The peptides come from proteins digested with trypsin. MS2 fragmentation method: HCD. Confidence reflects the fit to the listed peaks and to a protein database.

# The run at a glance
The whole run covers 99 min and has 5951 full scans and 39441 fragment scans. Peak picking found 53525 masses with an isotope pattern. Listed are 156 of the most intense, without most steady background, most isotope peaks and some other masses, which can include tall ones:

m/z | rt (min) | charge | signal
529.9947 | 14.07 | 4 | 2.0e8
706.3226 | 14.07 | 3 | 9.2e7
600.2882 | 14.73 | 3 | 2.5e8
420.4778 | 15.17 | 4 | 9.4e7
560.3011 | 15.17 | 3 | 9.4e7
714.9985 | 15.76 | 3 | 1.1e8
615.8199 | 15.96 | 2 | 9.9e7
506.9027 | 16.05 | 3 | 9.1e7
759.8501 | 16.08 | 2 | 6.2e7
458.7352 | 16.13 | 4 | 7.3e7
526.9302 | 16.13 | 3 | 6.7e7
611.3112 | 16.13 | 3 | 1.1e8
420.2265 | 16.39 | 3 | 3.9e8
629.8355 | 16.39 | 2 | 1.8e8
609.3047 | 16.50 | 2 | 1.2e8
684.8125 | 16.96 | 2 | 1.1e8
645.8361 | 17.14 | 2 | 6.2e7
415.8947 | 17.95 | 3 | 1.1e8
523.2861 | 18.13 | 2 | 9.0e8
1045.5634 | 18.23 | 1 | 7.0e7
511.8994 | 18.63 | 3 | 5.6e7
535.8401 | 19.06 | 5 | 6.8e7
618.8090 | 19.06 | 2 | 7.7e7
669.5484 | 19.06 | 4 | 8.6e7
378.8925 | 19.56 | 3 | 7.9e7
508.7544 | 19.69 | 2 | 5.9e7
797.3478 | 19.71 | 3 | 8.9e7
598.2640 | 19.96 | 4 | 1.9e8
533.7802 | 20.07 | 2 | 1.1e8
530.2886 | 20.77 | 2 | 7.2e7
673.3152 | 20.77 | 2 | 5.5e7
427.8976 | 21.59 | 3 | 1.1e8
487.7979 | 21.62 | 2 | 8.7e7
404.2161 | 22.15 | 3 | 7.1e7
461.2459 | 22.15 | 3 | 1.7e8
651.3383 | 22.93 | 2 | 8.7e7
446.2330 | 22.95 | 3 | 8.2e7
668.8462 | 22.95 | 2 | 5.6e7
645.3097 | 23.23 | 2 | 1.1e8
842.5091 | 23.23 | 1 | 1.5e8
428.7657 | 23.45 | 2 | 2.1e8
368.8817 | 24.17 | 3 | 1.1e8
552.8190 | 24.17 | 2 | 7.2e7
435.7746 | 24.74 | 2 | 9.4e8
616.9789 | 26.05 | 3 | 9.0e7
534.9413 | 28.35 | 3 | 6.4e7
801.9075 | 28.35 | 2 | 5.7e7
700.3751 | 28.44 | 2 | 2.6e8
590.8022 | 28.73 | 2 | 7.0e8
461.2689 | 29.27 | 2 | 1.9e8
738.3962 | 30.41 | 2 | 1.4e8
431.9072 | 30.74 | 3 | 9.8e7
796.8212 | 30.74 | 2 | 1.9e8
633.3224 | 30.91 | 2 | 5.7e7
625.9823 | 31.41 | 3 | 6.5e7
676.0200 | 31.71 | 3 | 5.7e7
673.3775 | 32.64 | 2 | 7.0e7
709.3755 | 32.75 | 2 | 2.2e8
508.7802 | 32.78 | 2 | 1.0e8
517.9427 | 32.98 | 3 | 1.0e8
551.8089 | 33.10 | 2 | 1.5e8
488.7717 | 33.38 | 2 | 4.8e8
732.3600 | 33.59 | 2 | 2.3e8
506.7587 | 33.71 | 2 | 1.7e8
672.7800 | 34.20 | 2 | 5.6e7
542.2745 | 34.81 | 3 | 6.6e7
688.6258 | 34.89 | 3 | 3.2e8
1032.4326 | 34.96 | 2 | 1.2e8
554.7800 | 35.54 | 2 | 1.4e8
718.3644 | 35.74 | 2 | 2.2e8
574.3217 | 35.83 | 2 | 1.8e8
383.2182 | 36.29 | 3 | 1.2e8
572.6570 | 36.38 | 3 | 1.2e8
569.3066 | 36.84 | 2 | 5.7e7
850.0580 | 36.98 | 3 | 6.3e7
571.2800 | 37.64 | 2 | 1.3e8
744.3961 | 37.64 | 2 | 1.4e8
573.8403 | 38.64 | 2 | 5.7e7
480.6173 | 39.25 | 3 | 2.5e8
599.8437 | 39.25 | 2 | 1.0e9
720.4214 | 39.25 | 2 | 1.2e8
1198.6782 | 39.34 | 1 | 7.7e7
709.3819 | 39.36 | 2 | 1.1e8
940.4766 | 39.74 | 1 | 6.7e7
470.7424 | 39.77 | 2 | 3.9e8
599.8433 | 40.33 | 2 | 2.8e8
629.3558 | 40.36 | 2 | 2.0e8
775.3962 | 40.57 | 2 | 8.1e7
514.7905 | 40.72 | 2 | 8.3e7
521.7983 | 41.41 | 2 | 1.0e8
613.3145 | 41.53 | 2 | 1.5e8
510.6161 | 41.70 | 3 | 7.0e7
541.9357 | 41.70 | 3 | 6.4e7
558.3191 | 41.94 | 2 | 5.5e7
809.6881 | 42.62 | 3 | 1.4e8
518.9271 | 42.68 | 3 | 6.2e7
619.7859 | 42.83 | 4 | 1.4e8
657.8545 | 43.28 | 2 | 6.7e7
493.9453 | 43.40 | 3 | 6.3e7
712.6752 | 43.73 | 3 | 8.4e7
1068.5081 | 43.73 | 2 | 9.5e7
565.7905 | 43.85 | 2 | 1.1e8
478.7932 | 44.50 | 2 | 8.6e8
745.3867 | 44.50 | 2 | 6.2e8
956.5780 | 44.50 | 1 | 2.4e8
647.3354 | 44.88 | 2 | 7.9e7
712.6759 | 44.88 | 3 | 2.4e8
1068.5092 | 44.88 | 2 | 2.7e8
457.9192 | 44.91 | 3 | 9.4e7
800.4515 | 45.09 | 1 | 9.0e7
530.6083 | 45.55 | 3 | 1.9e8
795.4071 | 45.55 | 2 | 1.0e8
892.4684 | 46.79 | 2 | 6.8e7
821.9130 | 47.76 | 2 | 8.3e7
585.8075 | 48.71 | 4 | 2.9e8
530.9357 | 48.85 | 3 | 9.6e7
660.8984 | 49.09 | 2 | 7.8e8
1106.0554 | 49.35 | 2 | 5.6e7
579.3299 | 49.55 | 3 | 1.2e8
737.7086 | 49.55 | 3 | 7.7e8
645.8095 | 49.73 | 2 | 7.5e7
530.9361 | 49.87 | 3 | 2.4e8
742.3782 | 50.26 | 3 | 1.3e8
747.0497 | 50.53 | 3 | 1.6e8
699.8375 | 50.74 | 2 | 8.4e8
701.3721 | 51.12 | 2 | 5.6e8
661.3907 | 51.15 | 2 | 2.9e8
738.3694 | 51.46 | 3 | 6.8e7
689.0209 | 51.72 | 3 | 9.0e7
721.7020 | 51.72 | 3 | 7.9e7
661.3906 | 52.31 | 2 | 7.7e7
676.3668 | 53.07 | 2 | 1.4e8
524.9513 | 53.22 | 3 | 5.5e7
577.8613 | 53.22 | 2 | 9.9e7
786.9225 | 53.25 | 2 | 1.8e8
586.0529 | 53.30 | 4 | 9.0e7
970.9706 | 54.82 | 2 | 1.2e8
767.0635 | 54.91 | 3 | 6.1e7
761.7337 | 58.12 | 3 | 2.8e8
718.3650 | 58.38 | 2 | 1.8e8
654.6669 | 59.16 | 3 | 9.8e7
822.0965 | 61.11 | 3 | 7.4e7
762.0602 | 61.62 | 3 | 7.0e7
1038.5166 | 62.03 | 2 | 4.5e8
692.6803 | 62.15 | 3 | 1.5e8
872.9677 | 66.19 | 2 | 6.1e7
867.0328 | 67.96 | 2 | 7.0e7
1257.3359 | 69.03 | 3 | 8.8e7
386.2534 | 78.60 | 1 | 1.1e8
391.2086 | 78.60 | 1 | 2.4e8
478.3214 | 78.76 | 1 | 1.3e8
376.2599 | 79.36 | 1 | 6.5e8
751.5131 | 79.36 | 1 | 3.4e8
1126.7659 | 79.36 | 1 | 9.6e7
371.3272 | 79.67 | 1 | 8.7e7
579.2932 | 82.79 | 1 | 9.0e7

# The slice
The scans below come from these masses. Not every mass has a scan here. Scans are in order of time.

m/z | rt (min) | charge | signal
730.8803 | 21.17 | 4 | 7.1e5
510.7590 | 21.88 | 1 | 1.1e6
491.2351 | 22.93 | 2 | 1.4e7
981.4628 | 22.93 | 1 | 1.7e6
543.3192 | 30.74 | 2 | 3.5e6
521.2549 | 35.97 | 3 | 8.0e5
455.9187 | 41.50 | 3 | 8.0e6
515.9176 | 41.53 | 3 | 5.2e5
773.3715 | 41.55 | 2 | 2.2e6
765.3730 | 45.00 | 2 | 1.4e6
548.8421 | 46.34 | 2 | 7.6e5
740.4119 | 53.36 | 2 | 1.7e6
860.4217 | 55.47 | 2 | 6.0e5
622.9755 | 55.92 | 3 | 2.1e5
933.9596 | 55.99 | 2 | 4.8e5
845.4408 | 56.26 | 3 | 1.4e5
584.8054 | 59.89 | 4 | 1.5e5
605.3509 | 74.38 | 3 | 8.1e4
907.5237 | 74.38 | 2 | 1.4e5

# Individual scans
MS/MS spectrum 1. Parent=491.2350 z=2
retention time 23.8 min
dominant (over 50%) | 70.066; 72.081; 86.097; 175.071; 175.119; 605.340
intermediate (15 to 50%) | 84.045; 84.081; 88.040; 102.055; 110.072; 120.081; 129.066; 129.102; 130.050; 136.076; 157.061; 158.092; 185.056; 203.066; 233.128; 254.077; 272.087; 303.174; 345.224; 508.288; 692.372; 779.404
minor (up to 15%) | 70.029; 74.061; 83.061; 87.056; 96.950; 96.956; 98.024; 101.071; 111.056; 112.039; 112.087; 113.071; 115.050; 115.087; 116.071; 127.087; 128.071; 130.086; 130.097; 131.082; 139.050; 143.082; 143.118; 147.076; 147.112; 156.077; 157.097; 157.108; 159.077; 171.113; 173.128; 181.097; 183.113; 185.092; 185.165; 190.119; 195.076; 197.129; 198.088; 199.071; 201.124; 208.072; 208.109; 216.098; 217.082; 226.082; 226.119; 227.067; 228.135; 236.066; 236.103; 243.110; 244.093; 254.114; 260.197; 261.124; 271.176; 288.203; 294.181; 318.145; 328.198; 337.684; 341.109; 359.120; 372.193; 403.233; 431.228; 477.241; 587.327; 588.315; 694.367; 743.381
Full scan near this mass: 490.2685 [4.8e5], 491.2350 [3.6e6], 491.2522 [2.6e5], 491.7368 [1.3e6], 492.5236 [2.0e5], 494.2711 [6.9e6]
Candidate sequences: {"DSSSPYGLR": "99%"}
Fragment ions:
605.34  y5
70.07  Imm-P
175.07  a2
86.10  Imm-L/I
175.12  y1
508.29  y4
185.06  b2-18
779.40  y7
303.17  y5^2+
136.08  Imm-Y
203.07  b2
272.09  b3-18
88.04  a1
345.22  y3
692.37  y6
233.13  PY-28 internal
158.09  y1-17
588.32  y5-17
318.15  PYG internal
328.20  y3-17
261.12  PY internal
288.20  y2
112.09  Imm-R-17
157.10  SP-28 internal
171.11  GL internal
359.12  b4-18
143.12  GL-28 internal
185.09  SP internal
337.68  y6-18^2+
431.23  PYGL internal
157.11  y1-18
271.18  y2-17

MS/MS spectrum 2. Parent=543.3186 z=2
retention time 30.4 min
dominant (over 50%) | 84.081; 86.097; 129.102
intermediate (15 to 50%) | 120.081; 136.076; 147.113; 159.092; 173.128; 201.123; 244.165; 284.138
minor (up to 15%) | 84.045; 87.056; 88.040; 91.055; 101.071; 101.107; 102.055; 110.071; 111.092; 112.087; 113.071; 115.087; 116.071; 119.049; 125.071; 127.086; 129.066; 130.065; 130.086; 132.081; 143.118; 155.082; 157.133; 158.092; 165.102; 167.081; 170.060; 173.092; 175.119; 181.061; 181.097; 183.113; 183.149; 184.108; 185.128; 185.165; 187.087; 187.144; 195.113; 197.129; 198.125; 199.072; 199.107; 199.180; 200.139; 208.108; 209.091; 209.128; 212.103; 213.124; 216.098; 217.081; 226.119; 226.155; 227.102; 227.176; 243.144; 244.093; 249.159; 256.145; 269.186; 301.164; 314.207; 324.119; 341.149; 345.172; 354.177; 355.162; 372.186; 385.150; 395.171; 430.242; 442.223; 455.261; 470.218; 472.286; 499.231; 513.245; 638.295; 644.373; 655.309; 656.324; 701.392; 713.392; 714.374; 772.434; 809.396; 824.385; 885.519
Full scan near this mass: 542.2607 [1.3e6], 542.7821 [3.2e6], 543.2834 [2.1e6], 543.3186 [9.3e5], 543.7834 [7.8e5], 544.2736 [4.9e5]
Candidate sequences: {"SLLKGDSPIR": "90%"}
Fragment ions:
84.08  Imm-K-17
86.10  Imm-L/I
173.13  a2
201.12  b2
175.12  y1
772.43  y7
701.39  b7
101.11  Imm-K
885.52  y8
472.29  y4
158.09  y1-17
455.26  y4-17
112.09  Imm-R-17
314.21  b3
88.04  Imm-D
183.11  b2-18

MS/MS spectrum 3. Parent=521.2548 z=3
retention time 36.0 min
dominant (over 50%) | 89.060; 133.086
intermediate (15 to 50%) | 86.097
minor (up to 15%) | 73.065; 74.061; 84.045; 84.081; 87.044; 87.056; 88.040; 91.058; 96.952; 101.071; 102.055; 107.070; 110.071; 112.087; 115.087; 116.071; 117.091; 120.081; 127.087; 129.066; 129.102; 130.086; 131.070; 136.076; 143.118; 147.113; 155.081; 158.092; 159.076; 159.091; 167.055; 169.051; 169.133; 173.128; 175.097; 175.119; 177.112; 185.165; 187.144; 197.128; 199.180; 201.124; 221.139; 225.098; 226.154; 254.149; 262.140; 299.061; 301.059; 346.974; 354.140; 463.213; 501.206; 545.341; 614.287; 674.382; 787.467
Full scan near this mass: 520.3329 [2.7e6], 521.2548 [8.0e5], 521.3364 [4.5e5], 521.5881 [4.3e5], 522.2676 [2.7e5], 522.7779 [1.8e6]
Candidate sequences: {"HSEFILDSGLSNDK": "99%"}
Fragment ions:
86.10  Imm-L/I
110.07  Imm-H
84.08  Imm-K-17
120.08  Imm-F
129.10  y1-18
84.05  Imm-E-18
102.06  Imm-E
147.11  y1
225.10  b2
501.21  b4
130.09  y1-17
463.21  y4
74.06  y1^2+
88.04  Imm-D
614.29  b5
87.06  Imm-N
262.14  y2
354.14  b3

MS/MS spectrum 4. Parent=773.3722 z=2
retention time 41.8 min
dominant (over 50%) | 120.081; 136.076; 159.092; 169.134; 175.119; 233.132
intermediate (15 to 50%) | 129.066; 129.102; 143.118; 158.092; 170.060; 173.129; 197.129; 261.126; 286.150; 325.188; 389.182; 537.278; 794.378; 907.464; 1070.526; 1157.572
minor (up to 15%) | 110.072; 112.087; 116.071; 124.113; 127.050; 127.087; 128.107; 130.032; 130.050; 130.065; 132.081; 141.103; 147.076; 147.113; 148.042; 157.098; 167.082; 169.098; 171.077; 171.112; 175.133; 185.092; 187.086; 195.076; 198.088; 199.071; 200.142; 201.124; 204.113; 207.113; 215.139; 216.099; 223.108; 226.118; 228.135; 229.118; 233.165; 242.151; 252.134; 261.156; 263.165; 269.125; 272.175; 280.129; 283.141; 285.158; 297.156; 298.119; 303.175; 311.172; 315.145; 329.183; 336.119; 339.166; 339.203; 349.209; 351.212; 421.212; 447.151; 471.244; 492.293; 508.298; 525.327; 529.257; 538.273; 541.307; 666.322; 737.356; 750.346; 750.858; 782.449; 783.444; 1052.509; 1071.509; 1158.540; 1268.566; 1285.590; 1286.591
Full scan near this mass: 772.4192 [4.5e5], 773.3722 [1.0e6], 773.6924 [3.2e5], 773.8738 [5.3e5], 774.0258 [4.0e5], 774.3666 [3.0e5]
Candidate sequences: {"M[Oxidation]LQSYLGAESFQR": "99%"}
Fragment ions:
175.12  y1
233.13  a2
120.08  Imm-F
136.08  Imm-Y
794.38  y7
261.13  b2
907.46  y8
325.19  b3-64
389.18  b3
537.28  y4
197.13  b2-64
1070.53  y9
158.09  y1-17
286.15  y2-17
112.09  Imm-R-17
242.15  LGA internal
737.36  y6
303.18  y2
311.17  LQS-18 internal
329.18  LQS internal
666.32  y5
1052.51  y9-18

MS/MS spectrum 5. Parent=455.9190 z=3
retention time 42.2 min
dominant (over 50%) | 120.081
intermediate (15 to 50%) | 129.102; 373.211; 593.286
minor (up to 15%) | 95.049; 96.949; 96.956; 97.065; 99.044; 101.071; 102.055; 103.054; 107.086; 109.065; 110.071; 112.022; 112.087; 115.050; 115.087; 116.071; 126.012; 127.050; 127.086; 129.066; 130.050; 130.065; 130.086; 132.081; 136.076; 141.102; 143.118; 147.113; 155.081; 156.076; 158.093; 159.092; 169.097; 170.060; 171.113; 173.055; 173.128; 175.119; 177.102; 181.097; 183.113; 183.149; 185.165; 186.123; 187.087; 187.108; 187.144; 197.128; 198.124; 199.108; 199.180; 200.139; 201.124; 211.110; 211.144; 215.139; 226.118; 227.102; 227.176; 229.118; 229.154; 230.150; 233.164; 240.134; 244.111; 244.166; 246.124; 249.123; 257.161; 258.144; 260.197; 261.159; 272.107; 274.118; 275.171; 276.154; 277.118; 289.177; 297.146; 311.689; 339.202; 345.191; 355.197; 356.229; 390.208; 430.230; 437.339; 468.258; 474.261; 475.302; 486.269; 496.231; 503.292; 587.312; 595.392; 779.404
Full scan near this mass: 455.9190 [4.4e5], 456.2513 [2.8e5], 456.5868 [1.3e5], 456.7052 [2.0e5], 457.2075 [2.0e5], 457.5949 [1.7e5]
Candidate sequences: {"FGK[Carbamidomethyl]LFEITPEK": "45%", "[Carbamidomethyl]-FGKLFEITPEK": "25%", "anything else": "30%"}
Fragment ions, assuming the first:
120.08  Imm-F
129.10  y1-18
373.21  y3
147.11  y1
102.06  Imm-E
130.09  y1-17
258.14  y2-18
474.26  y4
276.15  y2
390.21  b3
187.11  y3^2+
486.27  b4-17
503.29  b4
229.12  y4-17^2+
779.40  b6
475.30  a4
187.09  b2-18
356.23  GK[Carbamidomethyl]L internal
177.10  a2
355.20  y3-18

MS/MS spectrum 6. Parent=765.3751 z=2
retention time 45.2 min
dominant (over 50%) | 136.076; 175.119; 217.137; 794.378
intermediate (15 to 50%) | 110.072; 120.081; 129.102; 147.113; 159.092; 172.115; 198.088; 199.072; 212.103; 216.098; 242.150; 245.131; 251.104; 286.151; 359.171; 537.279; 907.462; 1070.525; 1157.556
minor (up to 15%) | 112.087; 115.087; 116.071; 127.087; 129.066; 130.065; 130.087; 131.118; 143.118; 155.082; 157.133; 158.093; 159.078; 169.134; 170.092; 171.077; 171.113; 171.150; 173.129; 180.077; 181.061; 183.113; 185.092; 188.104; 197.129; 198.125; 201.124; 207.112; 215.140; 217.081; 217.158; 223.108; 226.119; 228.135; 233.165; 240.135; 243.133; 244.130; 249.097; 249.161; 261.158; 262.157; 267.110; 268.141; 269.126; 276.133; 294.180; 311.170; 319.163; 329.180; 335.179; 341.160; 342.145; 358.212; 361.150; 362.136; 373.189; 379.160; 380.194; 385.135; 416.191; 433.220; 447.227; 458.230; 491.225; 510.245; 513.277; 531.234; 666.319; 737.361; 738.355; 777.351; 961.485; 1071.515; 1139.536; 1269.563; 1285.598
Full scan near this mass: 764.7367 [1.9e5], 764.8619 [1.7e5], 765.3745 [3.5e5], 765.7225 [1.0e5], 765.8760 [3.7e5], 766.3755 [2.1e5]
Relative to scan 4, the neutral mass is about 15.99 Da lighter. The peaks in common include scan 4's y1, y4, y5, y6, y7, y8 and y9. Shifted by that mass: that scan's b2 to 245.13, b3 to 373.19.
Candidate sequences: {"MLQSYLGAESFQR": "99%"}
Fragment ions:
217.14  a2
175.12  y1
136.08  Imm-Y
794.38  y7
120.08  Imm-F
907.46  y8
1157.56  y10
537.28  y4
245.13  b2
198.09  QS-18 internal
242.15  LQ internal
216.10  QS internal
286.15  y2-17
1070.53  y9
251.10  SY internal
199.07  ES-18 internal
158.09  y1-17
361.15  QSY-18 internal
223.11  SY-28 internal
373.19  b3
112.09  Imm-R-17
311.17  LQS-18 internal
129.07  GA internal
737.36  y6
666.32  y5
379.16  QSY internal
217.08  ES internal
433.22  y3-17
276.13  FQ internal
143.12  LG-28 internal
777.35  y7-17
188.10  QS-28 internal
329.18  LQS internal
171.11  LG internal
1139.54  y10-18

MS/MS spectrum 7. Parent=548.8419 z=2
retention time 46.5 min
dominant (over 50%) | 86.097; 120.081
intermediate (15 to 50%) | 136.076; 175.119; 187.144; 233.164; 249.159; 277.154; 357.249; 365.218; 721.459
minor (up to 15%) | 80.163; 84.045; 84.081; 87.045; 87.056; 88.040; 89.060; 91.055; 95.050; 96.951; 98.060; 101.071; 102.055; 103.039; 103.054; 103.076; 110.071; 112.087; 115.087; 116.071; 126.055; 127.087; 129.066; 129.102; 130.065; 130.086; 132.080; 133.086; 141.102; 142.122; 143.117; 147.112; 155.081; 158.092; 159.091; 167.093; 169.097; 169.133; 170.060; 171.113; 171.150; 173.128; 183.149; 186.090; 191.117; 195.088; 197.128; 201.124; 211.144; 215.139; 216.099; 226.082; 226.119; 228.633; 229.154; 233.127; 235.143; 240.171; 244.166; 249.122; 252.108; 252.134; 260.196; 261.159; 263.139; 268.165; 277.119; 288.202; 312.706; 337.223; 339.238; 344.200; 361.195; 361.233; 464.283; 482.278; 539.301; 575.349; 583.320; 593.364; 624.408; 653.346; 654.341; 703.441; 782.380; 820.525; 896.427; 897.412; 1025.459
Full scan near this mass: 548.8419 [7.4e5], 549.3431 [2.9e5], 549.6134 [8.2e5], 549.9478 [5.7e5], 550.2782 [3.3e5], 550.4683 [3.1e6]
Candidate sequences: {"IYVPPGIPLK": "99%"}
Fragment ions:
86.10  Imm-L/I
249.16  a2
136.08  Imm-Y
277.15  b2
357.25  y3
365.22  PPGI internal
721.46  y7
129.10  y1-18
84.08  Imm-K-17
147.11  y1
624.41  y6
361.23  y7^2+
130.09  y1-17
268.17  PGI internal
252.13  PPG internal
260.20  y2
312.71  y6^2+
575.35  PPGIPL internal
820.53  y8
339.24  y3-18

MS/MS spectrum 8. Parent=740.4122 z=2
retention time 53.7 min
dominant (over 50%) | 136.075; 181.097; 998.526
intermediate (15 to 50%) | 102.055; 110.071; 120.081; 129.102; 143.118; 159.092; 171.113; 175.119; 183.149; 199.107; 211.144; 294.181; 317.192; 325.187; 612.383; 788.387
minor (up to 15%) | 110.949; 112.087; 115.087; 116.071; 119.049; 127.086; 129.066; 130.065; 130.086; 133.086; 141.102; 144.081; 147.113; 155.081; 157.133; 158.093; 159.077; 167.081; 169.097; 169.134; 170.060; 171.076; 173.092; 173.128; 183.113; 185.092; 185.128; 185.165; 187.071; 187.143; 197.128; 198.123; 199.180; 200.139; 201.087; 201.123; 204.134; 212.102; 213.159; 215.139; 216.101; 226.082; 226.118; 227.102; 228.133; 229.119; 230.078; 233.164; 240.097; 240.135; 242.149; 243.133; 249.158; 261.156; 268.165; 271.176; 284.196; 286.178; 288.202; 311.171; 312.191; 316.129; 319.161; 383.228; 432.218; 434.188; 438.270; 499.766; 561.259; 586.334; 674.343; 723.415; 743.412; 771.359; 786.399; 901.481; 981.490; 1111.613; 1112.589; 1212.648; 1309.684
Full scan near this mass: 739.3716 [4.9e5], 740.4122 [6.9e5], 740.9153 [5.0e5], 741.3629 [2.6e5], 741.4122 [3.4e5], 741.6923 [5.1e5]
Candidate sequences: {"AVPTLPINLEDAAR": "99%"}
Fragment ions:
998.53  y9
175.12  y1
171.11  b2
294.18  PTL-18 internal
143.12  a2
317.19  y3
325.19  PIN internal
788.39  y7
102.06  Imm-E
499.77  y9^2+
1111.61  y10
432.22  y4
901.48  y8
158.09  y1-17
1212.65  y11
312.19  PTL internal
112.09  Imm-R-17
981.49  y9-17
674.34  y6
771.36  y7-17
438.27  LPIN internal
561.26  y5
268.17  b3

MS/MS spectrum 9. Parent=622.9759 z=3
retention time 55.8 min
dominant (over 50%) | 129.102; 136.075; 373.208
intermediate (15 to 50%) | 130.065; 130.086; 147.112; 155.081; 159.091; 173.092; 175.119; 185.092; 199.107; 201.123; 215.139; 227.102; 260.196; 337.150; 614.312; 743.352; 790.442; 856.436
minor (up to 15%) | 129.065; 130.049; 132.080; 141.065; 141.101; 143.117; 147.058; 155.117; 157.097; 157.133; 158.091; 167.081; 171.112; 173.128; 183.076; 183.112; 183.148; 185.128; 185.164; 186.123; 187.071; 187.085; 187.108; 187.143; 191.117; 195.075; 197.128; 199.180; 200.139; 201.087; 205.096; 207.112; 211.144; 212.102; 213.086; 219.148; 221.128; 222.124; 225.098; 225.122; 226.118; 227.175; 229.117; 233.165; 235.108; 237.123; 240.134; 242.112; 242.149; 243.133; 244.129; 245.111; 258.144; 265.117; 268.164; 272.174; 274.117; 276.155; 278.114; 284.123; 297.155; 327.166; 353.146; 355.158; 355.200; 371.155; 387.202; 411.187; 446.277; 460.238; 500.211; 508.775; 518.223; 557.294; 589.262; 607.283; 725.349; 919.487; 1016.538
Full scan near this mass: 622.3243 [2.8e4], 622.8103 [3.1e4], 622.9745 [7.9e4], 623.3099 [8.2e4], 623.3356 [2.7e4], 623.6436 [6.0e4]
Candidate sequences: {"EAATYAFGSILEGPSPEK": "98%"}
Fragment ions:
136.08  Imm-Y
129.10  y1-18
373.21  y3
147.11  y1
614.31  y6
130.09  y1-17
856.44  y8
173.09  a2
743.35  y7
355.16  b4-18
201.09  b2
284.12  EGP internal
557.29  y5
258.14  y2-18
183.08  b2-18
460.24  y4
518.22  b5-18
242.11  GPS internal
725.35  y7-18
589.26  b6-18
276.16  y2
371.16  EGPS internal
187.11  y3^2+
355.20  y3-18
411.19  PSPE internal
244.13  a3

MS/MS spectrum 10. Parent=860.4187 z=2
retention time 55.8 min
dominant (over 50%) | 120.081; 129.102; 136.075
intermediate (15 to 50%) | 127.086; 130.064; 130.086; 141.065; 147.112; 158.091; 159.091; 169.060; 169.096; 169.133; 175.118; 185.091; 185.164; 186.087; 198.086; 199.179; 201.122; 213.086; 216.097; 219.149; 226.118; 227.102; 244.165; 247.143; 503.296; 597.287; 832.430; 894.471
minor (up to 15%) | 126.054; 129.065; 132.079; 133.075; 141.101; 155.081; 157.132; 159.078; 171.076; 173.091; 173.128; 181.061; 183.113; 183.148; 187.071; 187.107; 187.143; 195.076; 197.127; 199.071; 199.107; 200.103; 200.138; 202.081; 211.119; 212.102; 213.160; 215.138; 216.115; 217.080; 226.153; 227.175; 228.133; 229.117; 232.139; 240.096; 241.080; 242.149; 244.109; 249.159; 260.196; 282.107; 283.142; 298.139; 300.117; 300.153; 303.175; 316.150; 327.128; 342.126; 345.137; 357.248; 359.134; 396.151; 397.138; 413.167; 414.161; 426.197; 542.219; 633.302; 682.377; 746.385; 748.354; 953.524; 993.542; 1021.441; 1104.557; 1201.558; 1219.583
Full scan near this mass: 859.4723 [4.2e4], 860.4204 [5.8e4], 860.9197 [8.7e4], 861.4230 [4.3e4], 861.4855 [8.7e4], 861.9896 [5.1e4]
Candidate sequences: {"ANPDSNQVYLDGWLK": "99%"}
Fragment ions:
136.08  Imm-Y
129.10  y1-18
159.09  Imm-W
147.11  y1
130.09  y1-17
503.30  y4
169.06  b2-17
186.09  b2
158.09  a2
894.47  y7
260.20  y2
300.12  PDS internal
359.13  DGW internal
327.13  NPD internal
283.14  b3
414.16  NPDS internal
993.54  y8
282.11  PDS-18 internal
542.22  PDSNQ internal

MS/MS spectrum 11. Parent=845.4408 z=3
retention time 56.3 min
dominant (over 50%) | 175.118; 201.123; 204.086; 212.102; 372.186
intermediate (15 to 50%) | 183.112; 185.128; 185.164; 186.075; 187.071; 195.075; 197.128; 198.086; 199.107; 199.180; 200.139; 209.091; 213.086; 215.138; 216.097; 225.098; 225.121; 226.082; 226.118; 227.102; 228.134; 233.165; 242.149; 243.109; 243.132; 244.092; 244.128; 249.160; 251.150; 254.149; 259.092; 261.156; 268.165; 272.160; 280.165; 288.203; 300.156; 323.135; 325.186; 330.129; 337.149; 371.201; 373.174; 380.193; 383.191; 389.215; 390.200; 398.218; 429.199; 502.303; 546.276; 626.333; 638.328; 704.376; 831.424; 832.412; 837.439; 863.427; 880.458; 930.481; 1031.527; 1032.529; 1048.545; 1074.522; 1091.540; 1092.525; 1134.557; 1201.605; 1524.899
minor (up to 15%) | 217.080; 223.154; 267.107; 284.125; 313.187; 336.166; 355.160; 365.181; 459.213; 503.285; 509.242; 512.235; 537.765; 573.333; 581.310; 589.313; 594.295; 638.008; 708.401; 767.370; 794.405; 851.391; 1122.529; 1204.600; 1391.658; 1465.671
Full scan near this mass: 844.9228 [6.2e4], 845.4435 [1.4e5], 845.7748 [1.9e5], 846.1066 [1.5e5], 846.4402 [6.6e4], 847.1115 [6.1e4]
Candidate sequences: no confident match

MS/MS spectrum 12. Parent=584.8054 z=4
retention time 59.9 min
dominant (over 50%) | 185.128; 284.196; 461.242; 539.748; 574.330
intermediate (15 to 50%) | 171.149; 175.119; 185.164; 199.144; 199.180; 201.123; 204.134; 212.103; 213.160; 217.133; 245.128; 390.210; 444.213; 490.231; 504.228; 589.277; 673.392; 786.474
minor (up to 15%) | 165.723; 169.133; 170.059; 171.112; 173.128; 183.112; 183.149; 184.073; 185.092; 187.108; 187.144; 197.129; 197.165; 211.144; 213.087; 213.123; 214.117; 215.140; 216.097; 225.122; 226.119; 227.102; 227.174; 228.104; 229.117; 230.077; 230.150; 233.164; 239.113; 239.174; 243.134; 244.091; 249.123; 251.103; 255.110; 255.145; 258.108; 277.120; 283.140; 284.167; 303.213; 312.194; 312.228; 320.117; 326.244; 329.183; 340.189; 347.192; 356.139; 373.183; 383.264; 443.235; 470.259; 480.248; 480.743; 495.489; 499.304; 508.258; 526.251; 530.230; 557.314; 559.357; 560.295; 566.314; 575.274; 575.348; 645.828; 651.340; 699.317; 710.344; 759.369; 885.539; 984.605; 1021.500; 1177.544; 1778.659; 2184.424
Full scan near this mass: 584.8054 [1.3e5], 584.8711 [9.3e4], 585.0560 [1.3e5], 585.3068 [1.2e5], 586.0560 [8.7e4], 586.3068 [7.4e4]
Candidate sequences: {"MSHWLNTHAVIEPFVIATNR": "99%"}
Fragment ions:
461.24  y4
574.33  y5
539.75  b9^2+
284.20  AVI internal
175.12  y1
673.39  y6
589.28  b10^2+
504.23  b8^2+
390.21  y3
444.21  y4-17
356.14  b3
645.83  b11^2+
443.24  y4-18
1177.54  b10
710.34  b12^2+
340.19  IEP internal
557.31  y5-17
329.18  LNT internal
373.18  y3-17

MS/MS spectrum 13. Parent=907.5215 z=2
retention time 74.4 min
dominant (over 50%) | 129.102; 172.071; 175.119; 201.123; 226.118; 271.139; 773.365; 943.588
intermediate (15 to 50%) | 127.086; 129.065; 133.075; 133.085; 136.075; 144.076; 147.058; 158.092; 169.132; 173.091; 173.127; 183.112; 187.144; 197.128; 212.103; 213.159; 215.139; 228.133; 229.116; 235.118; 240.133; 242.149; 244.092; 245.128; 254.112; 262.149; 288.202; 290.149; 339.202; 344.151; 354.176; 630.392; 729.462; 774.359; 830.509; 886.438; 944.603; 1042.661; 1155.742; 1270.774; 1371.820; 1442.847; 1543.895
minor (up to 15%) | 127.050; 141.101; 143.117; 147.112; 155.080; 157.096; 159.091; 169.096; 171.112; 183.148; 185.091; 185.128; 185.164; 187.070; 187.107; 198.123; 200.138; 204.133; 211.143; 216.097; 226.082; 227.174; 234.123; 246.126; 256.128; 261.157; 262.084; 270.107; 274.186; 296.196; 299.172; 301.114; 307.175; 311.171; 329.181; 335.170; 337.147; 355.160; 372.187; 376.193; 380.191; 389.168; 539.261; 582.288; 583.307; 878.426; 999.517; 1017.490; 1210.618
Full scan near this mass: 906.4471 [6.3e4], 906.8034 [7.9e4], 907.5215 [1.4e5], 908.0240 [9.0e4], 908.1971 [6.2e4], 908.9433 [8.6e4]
Candidate sequences: {"NGVTATDLVLTVTQILR": "99%"}
Fragment ions:
172.07  b2
175.12  y1
271.14  b3
943.59  y8
1543.90  y14
830.51  y7
1371.82  y12
1042.66  y9
1155.74  y10
1270.77  y11
144.08  a2
1442.85  y13
288.20  y2
254.11  b3-17
630.39  y5
354.18  b4-18
729.46  y6
158.09  y1-17
372.19  b4
355.16  b4-17
311.17  VTQ-18 internal
389.17  TATD internal
329.18  VTQ internal

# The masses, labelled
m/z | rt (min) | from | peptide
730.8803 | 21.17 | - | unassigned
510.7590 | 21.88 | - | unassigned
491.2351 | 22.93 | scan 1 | DSSSPYGLR
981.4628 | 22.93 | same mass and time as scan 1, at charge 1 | DSSSPYGLR
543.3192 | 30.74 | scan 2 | SLLKGDSPIR
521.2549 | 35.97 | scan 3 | HSEFILDSGLSNDK
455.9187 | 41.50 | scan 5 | FGK[Carbamidomethyl]LFEITPEK (only a guess)
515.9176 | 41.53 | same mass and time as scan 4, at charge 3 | M[Oxidation]LQSYLGAESFQR
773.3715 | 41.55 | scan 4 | M[Oxidation]LQSYLGAESFQR
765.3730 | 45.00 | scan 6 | MLQSYLGAESFQR
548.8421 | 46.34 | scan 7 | IYVPPGIPLK
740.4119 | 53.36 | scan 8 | AVPTLPINLEDAAR
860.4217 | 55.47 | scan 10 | ANPDSNQVYLDGWLK
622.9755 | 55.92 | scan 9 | EAATYAFGSILEGPSPEK
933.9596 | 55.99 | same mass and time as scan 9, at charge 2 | EAATYAFGSILEGPSPEK
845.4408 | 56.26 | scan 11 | unassigned
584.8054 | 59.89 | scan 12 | MSHWLNTHAVIEPFVIATNR
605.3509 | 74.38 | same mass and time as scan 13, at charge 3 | NGVTATDLVLTVTQILR
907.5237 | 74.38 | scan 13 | NGVTATDLVLTVTQILR